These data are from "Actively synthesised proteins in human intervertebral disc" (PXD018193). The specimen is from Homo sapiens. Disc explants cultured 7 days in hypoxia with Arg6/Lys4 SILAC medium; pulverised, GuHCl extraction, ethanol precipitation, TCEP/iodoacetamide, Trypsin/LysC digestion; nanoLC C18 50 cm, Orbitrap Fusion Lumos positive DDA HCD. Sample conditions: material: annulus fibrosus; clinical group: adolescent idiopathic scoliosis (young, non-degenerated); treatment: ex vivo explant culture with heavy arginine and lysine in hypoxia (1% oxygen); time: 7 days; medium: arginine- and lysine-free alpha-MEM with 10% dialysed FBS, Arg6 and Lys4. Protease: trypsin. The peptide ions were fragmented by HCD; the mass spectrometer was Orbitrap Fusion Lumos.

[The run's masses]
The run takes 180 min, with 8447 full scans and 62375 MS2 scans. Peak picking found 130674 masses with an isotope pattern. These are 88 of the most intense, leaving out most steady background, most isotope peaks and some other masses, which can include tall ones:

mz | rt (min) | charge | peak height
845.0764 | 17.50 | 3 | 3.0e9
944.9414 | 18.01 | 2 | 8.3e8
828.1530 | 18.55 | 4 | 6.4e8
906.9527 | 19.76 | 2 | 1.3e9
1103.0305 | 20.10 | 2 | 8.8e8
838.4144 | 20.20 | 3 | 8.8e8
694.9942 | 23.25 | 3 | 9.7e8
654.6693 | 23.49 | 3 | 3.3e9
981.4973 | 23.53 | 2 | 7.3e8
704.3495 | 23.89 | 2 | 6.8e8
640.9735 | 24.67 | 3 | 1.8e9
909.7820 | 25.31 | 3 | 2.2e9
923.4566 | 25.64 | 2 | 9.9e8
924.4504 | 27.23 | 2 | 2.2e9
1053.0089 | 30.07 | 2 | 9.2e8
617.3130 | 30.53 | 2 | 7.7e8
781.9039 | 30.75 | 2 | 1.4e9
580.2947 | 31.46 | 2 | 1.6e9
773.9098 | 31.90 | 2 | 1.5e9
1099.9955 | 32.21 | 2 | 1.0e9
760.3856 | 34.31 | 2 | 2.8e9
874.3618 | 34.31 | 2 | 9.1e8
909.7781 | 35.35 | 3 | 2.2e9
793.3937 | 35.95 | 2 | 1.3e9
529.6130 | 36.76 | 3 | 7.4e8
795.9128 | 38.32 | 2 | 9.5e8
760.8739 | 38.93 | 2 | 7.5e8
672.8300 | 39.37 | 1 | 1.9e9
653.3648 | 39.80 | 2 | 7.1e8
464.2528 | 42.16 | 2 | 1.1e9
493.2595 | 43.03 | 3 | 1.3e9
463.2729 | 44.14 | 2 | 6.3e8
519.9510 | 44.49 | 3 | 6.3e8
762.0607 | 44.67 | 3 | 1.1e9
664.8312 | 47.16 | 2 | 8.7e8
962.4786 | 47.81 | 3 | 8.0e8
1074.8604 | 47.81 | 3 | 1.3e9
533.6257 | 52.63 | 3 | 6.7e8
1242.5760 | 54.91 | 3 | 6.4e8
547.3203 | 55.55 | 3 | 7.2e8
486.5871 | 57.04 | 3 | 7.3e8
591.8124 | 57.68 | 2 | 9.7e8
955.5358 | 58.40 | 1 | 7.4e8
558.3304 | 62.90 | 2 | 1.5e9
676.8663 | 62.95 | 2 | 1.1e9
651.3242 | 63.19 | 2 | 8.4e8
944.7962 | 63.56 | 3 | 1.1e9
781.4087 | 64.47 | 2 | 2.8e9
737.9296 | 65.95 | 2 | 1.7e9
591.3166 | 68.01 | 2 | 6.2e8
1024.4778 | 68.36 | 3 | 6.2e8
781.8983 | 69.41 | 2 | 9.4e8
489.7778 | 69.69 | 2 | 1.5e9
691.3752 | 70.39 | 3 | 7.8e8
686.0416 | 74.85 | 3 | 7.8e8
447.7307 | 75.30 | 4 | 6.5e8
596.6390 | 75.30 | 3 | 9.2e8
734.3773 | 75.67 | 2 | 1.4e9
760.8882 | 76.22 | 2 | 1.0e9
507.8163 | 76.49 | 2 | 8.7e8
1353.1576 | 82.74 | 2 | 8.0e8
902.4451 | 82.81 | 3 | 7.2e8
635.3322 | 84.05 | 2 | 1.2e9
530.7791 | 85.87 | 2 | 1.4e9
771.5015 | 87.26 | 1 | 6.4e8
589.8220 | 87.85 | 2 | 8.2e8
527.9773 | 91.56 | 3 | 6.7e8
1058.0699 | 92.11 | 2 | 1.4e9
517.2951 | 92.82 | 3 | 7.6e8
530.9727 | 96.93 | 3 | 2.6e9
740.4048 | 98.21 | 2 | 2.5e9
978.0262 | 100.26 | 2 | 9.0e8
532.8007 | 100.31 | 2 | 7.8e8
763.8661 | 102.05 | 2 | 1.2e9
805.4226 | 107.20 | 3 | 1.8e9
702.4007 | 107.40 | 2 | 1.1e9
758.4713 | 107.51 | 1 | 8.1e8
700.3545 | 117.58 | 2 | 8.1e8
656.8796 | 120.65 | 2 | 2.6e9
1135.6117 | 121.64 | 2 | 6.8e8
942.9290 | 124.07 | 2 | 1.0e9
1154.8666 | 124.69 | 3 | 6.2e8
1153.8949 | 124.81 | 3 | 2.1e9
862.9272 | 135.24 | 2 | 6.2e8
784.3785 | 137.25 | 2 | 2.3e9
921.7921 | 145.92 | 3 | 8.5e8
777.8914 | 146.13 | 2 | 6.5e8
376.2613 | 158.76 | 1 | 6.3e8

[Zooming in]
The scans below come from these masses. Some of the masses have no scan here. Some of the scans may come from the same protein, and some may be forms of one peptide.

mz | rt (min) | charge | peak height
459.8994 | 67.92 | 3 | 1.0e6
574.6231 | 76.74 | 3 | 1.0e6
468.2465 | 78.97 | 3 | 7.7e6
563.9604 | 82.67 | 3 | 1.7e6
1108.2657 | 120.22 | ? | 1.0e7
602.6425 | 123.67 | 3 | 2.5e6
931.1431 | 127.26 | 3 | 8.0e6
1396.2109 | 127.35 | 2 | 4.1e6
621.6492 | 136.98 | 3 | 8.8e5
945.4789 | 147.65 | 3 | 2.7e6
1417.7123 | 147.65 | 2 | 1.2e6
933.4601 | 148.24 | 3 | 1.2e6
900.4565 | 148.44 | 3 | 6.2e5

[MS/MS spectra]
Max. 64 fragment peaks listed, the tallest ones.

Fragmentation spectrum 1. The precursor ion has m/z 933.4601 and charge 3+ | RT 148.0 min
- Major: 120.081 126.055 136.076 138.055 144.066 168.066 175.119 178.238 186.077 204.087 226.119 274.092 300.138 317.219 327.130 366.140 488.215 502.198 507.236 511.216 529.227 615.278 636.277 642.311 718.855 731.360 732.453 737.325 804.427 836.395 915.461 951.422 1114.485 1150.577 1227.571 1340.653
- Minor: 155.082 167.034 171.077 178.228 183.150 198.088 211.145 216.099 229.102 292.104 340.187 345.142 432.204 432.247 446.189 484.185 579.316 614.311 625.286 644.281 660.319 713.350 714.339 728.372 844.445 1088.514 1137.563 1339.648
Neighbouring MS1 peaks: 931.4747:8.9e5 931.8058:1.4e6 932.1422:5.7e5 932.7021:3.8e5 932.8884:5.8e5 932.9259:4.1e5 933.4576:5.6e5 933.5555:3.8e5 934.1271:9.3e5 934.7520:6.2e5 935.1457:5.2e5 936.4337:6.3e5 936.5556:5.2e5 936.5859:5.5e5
Fragment matches:
| m/z | ion |
|---|---|
| 175.119 | y1 |
| 507.236 | y4 |
| 636.277 | y5 |
| 737.325 | y6 |
| 836.395 | y7 |
| 951.422 | y8 |
| 1114.485 | y9 |
| 1227.571 | y10 |
| 1340.653 | y11 |
| 216.099 | b2 |
| 345.142 | b3 |
| 446.189 | b4 |
| 660.319 | b6 |
| 731.360 | b7 |
| 844.445 | b8 |
| 718.855 | y12-NH3++ |
| 198.088 | b2-H2O |
| 327.130 | b3-H2O |
| 529.227 | b5-H2O |
| 642.311 | b6-H2O |
| 713.350 | b7-H2O |
| 300.138 | int. PMA |
| 502.198 | int. PMASD |
| 615.278 | int. PMASDL |
| 136.076 | imm Y |
Best candidate: [+57.0215]-GTETTLALPMASDLLLYDVTENSMR (favoured)
From: Collagen alpha-1(XIV) chain (COL14A1, Q05707), if the peptide is right

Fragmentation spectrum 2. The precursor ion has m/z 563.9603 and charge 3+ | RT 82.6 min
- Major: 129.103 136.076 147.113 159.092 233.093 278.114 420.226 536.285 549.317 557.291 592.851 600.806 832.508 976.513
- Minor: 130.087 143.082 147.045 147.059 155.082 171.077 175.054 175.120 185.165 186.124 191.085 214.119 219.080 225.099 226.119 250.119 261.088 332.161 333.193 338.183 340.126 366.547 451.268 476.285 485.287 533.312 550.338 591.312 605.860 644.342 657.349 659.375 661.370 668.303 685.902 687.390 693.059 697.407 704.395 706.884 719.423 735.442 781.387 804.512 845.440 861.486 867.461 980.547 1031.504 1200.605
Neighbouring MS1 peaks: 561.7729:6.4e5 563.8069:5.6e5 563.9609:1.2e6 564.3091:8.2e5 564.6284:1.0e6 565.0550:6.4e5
Fragment matches:
| m/z | ion |
|---|---|
| 147.113 | y1 |
| 333.193 | y2 |
| 420.226 | y3 |
| 533.312 | y4 |
| 661.370 | y5 |
| 861.486 | y7 |
| 976.513 | y8 |
| 557.291 | y9++ |
| 1200.605 | y10 |
| 600.806 | y10++ |
| 657.349 | y11++ |
| 706.884 | y12++ |
| 278.114 | b2 |
| 129.103 | y1-H2O |
| 130.087 | y1-NH3 |
| 644.342 | y5-NH3 |
| 261.088 | b2-NH3 |
| 250.119 | a2 |
| 845.440 | prec++ |
| 186.124 | int. NV-CO |
| 214.119 | int. NV |
| 225.099 | int. SH |
| 338.183 | int. ISH |
| 340.126 | int. SHD |
| 136.076 | imm Y |
| 159.092 | imm W |
Best candidate: YNVISHDSIQISWK (secure)
From: Collagen alpha-1(XIV) chain (COL14A1, Q05707)

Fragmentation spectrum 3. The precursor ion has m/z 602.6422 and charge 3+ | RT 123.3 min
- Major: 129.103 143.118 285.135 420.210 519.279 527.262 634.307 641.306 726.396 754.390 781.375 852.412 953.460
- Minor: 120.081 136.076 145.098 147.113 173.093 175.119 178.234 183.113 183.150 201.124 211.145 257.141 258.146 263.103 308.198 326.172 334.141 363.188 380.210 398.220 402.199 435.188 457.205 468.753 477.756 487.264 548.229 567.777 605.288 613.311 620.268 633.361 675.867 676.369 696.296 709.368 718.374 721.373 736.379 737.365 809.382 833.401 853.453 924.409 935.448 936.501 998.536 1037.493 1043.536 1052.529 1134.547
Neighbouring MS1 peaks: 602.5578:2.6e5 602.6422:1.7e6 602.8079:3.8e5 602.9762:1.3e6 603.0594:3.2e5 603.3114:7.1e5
Fragment matches:
| m/z | ion |
|---|---|
| 147.113 | y1 |
| 363.188 | y3 |
| 420.210 | y4 |
| 519.279 | y5 |
| 634.307 | y6 |
| 781.375 | y7 |
| 852.412 | y8 |
| 953.460 | y9 |
| 1052.529 | y10 |
| 285.135 | b2 |
| 398.220 | b3 |
| 527.262 | b4 |
| 641.306 | b5 |
| 754.390 | b6 |
| 853.453 | b7 |
| 477.756 | b8++ |
| 129.103 | y1-H2O |
| 258.146 | y2-H2O |
| 173.093 | y3-H2O++ |
| 402.199 | y4-H2O |
| 935.448 | y9-H2O |
| 380.210 | b3-H2O |
| 736.379 | b6-H2O |
| 737.365 | b6-NH3 |
| 936.501 | b8-H2O |
| 468.753 | b8-H2O++ |
| 257.141 | a2 |
| 613.311 | a5 |
| 726.396 | a6 |
| 183.113 | int. VT-H2O |
| 201.124 | int. VT |
| 263.103 | int. FD |
| 334.141 | int. AFD |
| 435.188 | int. TAFD |
| 120.081 | imm F |
Best candidate: HFLENLVTAFDVGSEK (secure)
From: Collagen alpha-1(XIV) chain (COL14A1, Q05707)

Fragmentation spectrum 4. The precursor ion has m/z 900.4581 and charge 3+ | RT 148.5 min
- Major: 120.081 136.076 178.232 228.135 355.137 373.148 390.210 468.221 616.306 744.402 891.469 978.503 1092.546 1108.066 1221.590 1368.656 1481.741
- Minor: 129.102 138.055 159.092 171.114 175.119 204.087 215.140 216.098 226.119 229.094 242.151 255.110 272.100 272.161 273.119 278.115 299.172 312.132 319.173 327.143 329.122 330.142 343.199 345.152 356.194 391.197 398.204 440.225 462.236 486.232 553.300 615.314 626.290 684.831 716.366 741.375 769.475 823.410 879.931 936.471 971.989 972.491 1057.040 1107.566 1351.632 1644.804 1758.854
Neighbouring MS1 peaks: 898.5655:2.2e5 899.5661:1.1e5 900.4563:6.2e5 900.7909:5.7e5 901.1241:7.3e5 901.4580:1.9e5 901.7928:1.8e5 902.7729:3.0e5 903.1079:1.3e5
Fragment matches:
| m/z | ion |
|---|---|
| 175.119 | y1 |
| 319.173 | y3 |
| 390.210 | y4 |
| 616.306 | y6 |
| 744.402 | y7 |
| 891.469 | y8 |
| 978.503 | y9 |
| 1092.546 | y10 |
| 1221.590 | y11 |
| 1368.656 | y12 |
| 684.831 | y12++ |
| 1481.741 | y13 |
| 741.375 | y13++ |
| 1644.804 | y14 |
| 1758.854 | y15 |
| 879.931 | y15++ |
| 936.471 | y16++ |
| 971.989 | y17++ |
| 1057.040 | y19++ |
| 1107.566 | y20++ |
| 272.100 | b3 |
| 373.148 | b4 |
| 486.232 | b5 |
| 1351.632 | y12-NH3 |
| 355.137 | b4-H2O |
| 468.221 | b5-H2O |
| 626.290 | b7-H2O |
| 345.152 | a4 |
| 171.114 | int. GL |
| 215.140 | int. TL |
| 216.098 | int. NT |
| 228.135 | int. LN |
| 242.151 | int. GLA |
| 255.110 | int. GNT-H2O |
| 272.161 | int. LTG |
| 273.119 | int. GNT |
| 278.115 | int. NY |
| 299.172 | int. ALN |
| 343.199 | int. TGLA |
| 391.197 | int. LNY |
| 462.236 | int. ALNY |
| 120.081 | imm F |
| 136.076 | imm Y |
| 972.491 | y17++ isotope |
| 1108.066 | y20++ isotope |
Best candidate: [+43.0058]-GGNTLTGLALNYIFENSFKPEAGSR (probable)
From: Collagen alpha-1(XIV) chain (COL14A1, Q05707)

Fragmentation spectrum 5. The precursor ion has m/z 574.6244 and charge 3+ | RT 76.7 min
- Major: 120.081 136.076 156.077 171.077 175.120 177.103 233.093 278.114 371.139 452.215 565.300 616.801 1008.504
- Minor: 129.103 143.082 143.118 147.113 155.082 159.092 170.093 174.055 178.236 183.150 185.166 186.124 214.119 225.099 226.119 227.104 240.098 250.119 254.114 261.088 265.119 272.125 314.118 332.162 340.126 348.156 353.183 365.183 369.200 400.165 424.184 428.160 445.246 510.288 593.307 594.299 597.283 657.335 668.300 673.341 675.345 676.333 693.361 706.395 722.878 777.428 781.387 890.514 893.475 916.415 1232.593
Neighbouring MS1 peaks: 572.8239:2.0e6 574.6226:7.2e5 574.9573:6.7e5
Against scan 2, this peptide measures about 31.99 Da heavier. Recurring here: scan 2's b2 and y1. Moved by the same mass: that scan's y2 to 365.183, y3 to 452.215, y4 to 565.300, y5 to 693.361, y7 to 893.475.
Fragment matches:
| m/z | ion |
|---|---|
| 147.113 | y1 |
| 365.183 | y2 |
| 452.215 | y3 |
| 565.300 | y4 |
| 693.361 | y5 |
| 893.475 | y7 |
| 1008.504 | y8 |
| 1232.593 | y10 |
| 616.801 | y10++ |
| 673.341 | y11++ |
| 722.878 | y12++ |
| 278.114 | b2 |
| 916.415 | b8 |
| 129.103 | y1-H2O |
| 348.156 | y2-NH3 |
| 675.345 | y5-H2O |
| 676.333 | y5-NH3 |
| 261.088 | b2-NH3 |
| 250.119 | a2 |
| 186.124 | int. NV-CO |
| 214.119 | int. NV |
| 225.099 | int. SH |
| 340.126 | int. SHD |
| 136.076 | imm Y |
| 159.092 | imm W |
Best candidate: YNVISHDSIQISW[+31.9898]K (probable)
From: Collagen alpha-1(XIV) chain (COL14A1, Q05707)

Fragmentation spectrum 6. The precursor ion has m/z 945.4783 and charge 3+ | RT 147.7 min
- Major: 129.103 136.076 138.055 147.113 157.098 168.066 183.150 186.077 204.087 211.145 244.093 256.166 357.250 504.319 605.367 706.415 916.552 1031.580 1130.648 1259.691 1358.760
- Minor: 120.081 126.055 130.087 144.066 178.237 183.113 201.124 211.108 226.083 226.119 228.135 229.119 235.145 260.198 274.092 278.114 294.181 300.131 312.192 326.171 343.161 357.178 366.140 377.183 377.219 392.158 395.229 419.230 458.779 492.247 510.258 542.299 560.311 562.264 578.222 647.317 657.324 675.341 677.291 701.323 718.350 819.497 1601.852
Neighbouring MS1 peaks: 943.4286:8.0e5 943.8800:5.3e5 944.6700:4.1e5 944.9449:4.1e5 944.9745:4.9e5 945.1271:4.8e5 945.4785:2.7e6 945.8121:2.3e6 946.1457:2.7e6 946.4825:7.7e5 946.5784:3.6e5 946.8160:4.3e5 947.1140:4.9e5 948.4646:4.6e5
Fragment matches:
| m/z | ion |
|---|---|
| 147.113 | y1 |
| 260.198 | y2 |
| 357.250 | y3 |
| 504.319 | y4 |
| 605.367 | y5 |
| 706.415 | y6 |
| 819.497 | y7 |
| 916.552 | y8 |
| 458.779 | y8++ |
| 1031.580 | y9 |
| 1130.648 | y10 |
| 1259.691 | y11 |
| 1358.760 | y12 |
| 1601.852 | y14 |
| 157.098 | b1 |
| 256.166 | b2 |
| 419.230 | b3 |
| 647.317 | b5 |
| 718.350 | b6 |
| 130.087 | y1-NH3 |
| 294.181 | y5-H2O++ |
| 701.323 | b6-NH3 |
| 129.103 | a1 |
| 183.150 | int. PI-CO |
| 201.124 | int. EV-CO |
| 211.108 | int. EV-H2O |
| 211.145 | int. PI |
| 226.083 | int. NE-H2O |
| 228.135 | int. IN |
| 229.119 | int. EV |
| 244.093 | int. NE |
| 278.114 | int. YN |
| 300.131 | int. NNA |
| 312.192 | int. PIT |
| 326.171 | int. DPI |
| 343.161 | int. NEV |
| 357.178 | int. EIN |
| 377.183 | int. VYN |
| 392.158 | int. YNN |
| 560.311 | int. PITTF |
| 120.081 | imm F |
| 136.076 | imm Y |
Best candidate: [+43.0058]-IVYNNADGTEINEVEVDPITTFPLK (probable)
From: Collagen alpha-1(XIV) chain (COL14A1, Q05707)

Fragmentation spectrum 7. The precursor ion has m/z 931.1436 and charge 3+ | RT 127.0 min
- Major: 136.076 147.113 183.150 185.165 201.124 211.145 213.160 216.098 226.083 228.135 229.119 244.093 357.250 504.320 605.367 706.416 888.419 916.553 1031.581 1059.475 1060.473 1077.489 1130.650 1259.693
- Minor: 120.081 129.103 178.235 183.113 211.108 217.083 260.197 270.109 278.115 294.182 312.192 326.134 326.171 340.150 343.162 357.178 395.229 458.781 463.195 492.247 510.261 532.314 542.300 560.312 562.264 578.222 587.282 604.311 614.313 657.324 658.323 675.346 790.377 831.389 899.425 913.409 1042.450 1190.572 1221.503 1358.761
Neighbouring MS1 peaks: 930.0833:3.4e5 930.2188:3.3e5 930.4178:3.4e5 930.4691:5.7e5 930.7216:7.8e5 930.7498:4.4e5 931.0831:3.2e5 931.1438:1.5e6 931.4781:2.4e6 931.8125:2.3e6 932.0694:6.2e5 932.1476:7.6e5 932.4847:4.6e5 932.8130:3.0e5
Compared with scan 6, this peptide measures about 43.00 Da lighter. Recurring here: that scan's y5, y6, y8, y8++, y9, y10, y11 and y12. Moved by the same mass: that scan's b2 to 213.160, b5 to 604.311, b6 to 675.346.
Fragment matches:
| m/z | ion |
|---|---|
| 147.113 | y1 |
| 260.197 | y2 |
| 357.250 | y3 |
| 504.320 | y4 |
| 605.367 | y5 |
| 706.416 | y6 |
| 916.553 | y8 |
| 458.781 | y8++ |
| 1031.581 | y9 |
| 1130.650 | y10 |
| 1259.693 | y11 |
| 1358.761 | y12 |
| 213.160 | b2 |
| 604.311 | b5 |
| 675.346 | b6 |
| 790.377 | b7 |
| 1077.489 | b10 |
| 1190.572 | b11 |
| 129.103 | y1-H2O |
| 294.182 | y5-H2O++ |
| 587.282 | b5-NH3 |
| 658.323 | b6-NH3 |
| 1059.475 | b10-H2O |
| 185.165 | a2 |
| 183.150 | int. PI-CO |
| 201.124 | int. EV-CO |
| 211.108 | int. EV-H2O |
| 211.145 | int. PI |
| 216.098 | int. NE-CO |
| 226.083 | int. NE-H2O |
| 228.135 | int. IN |
| 229.119 | int. EV |
| 244.093 | int. NE |
| 278.115 | int. YN |
| 312.192 | int. PIT |
| 326.171 | int. DPI |
| 343.162 | int. NEV |
| 357.178 | int. EIN |
| 463.195 | int. YNNA |
| 560.312 | int. PITTF |
| 120.081 | imm F |
| 136.076 | imm Y |
| 1060.473 | b10-H2O isotope |
Best candidate: IVYNNADGTEINEVEVDPITTFPLK (secure)
From: Collagen alpha-1(XIV) chain (COL14A1, Q05707)

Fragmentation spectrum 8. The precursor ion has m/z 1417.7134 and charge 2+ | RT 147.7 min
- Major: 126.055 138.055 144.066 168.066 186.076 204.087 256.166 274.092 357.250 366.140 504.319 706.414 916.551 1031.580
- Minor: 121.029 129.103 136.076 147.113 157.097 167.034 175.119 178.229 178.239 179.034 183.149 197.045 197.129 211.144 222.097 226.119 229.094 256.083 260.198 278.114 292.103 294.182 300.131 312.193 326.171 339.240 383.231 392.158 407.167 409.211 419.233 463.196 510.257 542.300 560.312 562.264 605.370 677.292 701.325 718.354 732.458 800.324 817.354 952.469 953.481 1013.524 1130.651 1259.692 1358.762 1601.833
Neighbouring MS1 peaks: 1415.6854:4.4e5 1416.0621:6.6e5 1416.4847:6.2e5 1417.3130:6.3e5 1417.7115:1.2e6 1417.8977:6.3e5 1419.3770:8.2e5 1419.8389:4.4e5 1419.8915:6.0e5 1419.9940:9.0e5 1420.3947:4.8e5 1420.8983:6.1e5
The same neutral mass as scan 6, at another charge and at about the same time. Shared peaks include scan 6's y5, y6, y8, y9, y10, y11, y12 and y14.
Fragment matches:
| m/z | ion |
|---|---|
| 147.113 | y1 |
| 260.198 | y2 |
| 357.250 | y3 |
| 504.319 | y4 |
| 605.370 | y5 |
| 706.414 | y6 |
| 916.551 | y8 |
| 1031.580 | y9 |
| 1130.651 | y10 |
| 1259.692 | y11 |
| 1358.762 | y12 |
| 1601.833 | y14 |
| 157.097 | b1 |
| 256.166 | b2 |
| 419.233 | b3 |
| 718.354 | b6 |
| 339.240 | y3-H2O |
| 701.325 | b6-NH3 |
| 129.103 | a1 |
| 294.182 | int. PIT-H2O |
| 300.131 | int. NNA |
| 312.193 | int. PIT |
| 326.171 | int. DPI |
| 392.158 | int. YNN |
| 463.196 | int. YNNA |
| 560.312 | int. PITTF |
| 136.076 | imm Y |
Best candidate: [+43.0058]-IVYNNADGTEINEVEVDPITTFPLK (probable)
From: Collagen alpha-1(XIV) chain (COL14A1, Q05707)

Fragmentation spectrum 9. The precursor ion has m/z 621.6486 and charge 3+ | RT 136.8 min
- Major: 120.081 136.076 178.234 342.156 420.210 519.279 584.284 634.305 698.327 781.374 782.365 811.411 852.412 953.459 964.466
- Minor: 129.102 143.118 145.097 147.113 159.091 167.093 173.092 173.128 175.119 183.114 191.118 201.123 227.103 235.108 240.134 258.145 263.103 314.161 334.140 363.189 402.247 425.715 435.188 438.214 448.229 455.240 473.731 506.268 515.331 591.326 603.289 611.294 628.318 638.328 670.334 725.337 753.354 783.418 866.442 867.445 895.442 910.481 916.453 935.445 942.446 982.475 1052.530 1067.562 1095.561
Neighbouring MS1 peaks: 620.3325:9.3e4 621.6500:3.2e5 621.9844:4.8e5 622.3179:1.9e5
Against scan 3, the neutral mass is about 57.02 Da heavier. Recurring here: scan 3's y3, y4, y5, y6, y7, y8, y9 and y10. Moved by the same mass: that scan's b2 to 342.156, b3 to 455.240, b4 to 584.284, b5 to 698.327, b6 to 811.411.
Fragment matches:
| m/z | ion |
|---|---|
| 147.113 | y1 |
| 363.189 | y3 |
| 420.210 | y4 |
| 519.279 | y5 |
| 634.305 | y6 |
| 781.374 | y7 |
| 852.412 | y8 |
| 953.459 | y9 |
| 1052.530 | y10 |
| 342.156 | b2 |
| 455.240 | b3 |
| 584.284 | b4 |
| 698.327 | b5 |
| 811.411 | b6 |
| 910.481 | b7 |
| 506.268 | b8++ |
| 129.102 | y1-H2O |
| 258.145 | y2-H2O |
| 173.092 | y3-H2O++ |
| 935.445 | y9-H2O |
| 167.093 | a1 |
| 314.161 | a2 |
| 670.334 | a5 |
| 783.418 | a6 |
| 173.128 | int. VT-CO |
| 183.114 | int. VT-H2O |
| 201.123 | int. VT |
| 235.108 | int. FD-CO |
| 263.103 | int. FD |
| 334.140 | int. AFD |
| 435.188 | int. TAFD |
| 120.081 | imm F |
Best candidate: [+57.0215]-HFLENLVTAFDVGSEK (uncertain) or H[+57.0215]FLENLVTAFDVGSEK (outside chance)
The peaks do not settle the modification site.
From: Collagen alpha-1(XIV) chain (COL14A1, Q05707), if the peptide is right

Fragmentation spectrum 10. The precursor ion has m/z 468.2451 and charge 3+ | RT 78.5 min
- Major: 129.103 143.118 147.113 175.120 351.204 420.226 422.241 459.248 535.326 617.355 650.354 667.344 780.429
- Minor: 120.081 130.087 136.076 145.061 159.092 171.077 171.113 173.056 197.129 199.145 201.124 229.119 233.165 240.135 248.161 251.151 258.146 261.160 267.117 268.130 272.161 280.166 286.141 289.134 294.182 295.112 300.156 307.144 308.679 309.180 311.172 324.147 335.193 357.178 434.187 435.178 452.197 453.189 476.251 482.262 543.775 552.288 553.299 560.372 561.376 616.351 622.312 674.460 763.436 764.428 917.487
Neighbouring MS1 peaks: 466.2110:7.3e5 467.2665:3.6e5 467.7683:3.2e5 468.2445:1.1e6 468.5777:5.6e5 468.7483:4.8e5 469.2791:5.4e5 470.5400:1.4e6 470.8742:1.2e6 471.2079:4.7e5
Fragment matches:
| m/z | ion |
|---|---|
| 147.113 | y1 |
| 248.161 | y2 |
| 335.193 | y3 |
| 482.262 | y4 |
| 553.299 | y5 |
| 667.344 | y6 |
| 780.429 | y7 |
| 917.487 | y8 |
| 459.248 | y8++ |
| 552.288 | y9++ |
| 171.113 | b1 |
| 300.156 | b2 |
| 129.103 | y1-H2O |
| 130.087 | y1-NH3 |
| 543.775 | y9-NH3++ |
| 143.118 | a1 |
| 272.161 | a2 |
| 435.178 | int. EWH-H2O |
| 453.189 | int. EWH |
| 120.081 | imm F |
Best candidate: [+57.0215]-IEWHLNAFSTK (probable)
From: Collagen alpha-1(XIV) chain (COL14A1, Q05707)

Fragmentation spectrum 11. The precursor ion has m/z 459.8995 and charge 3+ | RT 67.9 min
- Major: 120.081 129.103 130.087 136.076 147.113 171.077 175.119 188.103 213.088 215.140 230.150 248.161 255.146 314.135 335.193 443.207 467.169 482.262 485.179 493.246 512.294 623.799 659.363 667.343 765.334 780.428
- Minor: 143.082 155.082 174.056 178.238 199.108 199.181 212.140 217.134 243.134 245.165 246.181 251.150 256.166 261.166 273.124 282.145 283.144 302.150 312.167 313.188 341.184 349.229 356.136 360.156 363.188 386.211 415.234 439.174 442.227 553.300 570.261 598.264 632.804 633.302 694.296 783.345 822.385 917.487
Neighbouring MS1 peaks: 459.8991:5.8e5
Compared with scan 10, the neutral mass is about 25.04 Da lighter. The peaks in common include scan 10's y1, y2, y3, y4, y5, y6, y7 and y8.
Fragment matches:
| m/z | ion |
|---|---|
| 147.113 | y1 |
| 248.161 | y2 |
| 335.193 | y3 |
| 482.262 | y4 |
| 553.300 | y5 |
| 667.343 | y6 |
| 780.428 | y7 |
| 917.487 | y8 |
| 632.804 | y10++ |
| 243.134 | b2 |
| 598.264 | b4 |
| 129.103 | y1-H2O |
| 130.087 | y1-NH3 |
| 230.150 | y2-H2O |
| 623.799 | y10-H2O++ |
| 215.140 | a2 |
| 467.169 | int. EW[+31.9898]H-H2O |
| 485.179 | int. EW[+31.9898]H |
| 120.081 | imm F |
| 633.302 | y10++ isotope |
Best candidate: IEW[+31.9898]HLNAFSTK (probable)
From: Collagen alpha-1(XIV) chain (COL14A1, Q05707)

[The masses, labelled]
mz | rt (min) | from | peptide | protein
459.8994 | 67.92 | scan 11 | IEW[+31.9898]HLNAFSTK | COL14A1
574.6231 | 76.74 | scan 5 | YNVISHDSIQISW[+31.9898]K | COL14A1
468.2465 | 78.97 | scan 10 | [+57.0215]-IEWHLNAFSTK | COL14A1
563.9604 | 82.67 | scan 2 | YNVISHDSIQISWK | COL14A1
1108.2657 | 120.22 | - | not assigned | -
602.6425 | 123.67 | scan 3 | HFLENLVTAFDVGSEK | COL14A1
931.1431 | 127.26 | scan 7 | IVYNNADGTEINEVEVDPITTFPLK | COL14A1
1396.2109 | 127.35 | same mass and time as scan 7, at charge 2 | IVYNNADGTEINEVEVDPITTFPLK | COL14A1
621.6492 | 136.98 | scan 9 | [+57.0215]-HFLENLVTAFDVGSEK (uncertain) | COL14A1, if the peptide is right
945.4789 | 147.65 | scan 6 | [+43.0058]-IVYNNADGTEINEVEVDPITTFPLK | COL14A1
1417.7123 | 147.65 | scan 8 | [+43.0058]-IVYNNADGTEINEVEVDPITTFPLK | COL14A1
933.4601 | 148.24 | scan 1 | [+57.0215]-GTETTLALPMASDLLLYDVTENSMR (uncertain) | COL14A1, if the peptide is right
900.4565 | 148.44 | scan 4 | [+43.0058]-GGNTLTGLALNYIFENSFKPEAGSR | COL14A1

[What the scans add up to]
- Scans 2, 3, 4, 5, 6, 7, 8, 10 and 11: 5 peptides of Collagen alpha-1(XIV) chain (COL14A1, Q05707). These scans cover residues 38-51, 179-194, 208-218, 232-256 and 567-591 of its 1796 residues. Scans 1 and 9 may belong here too.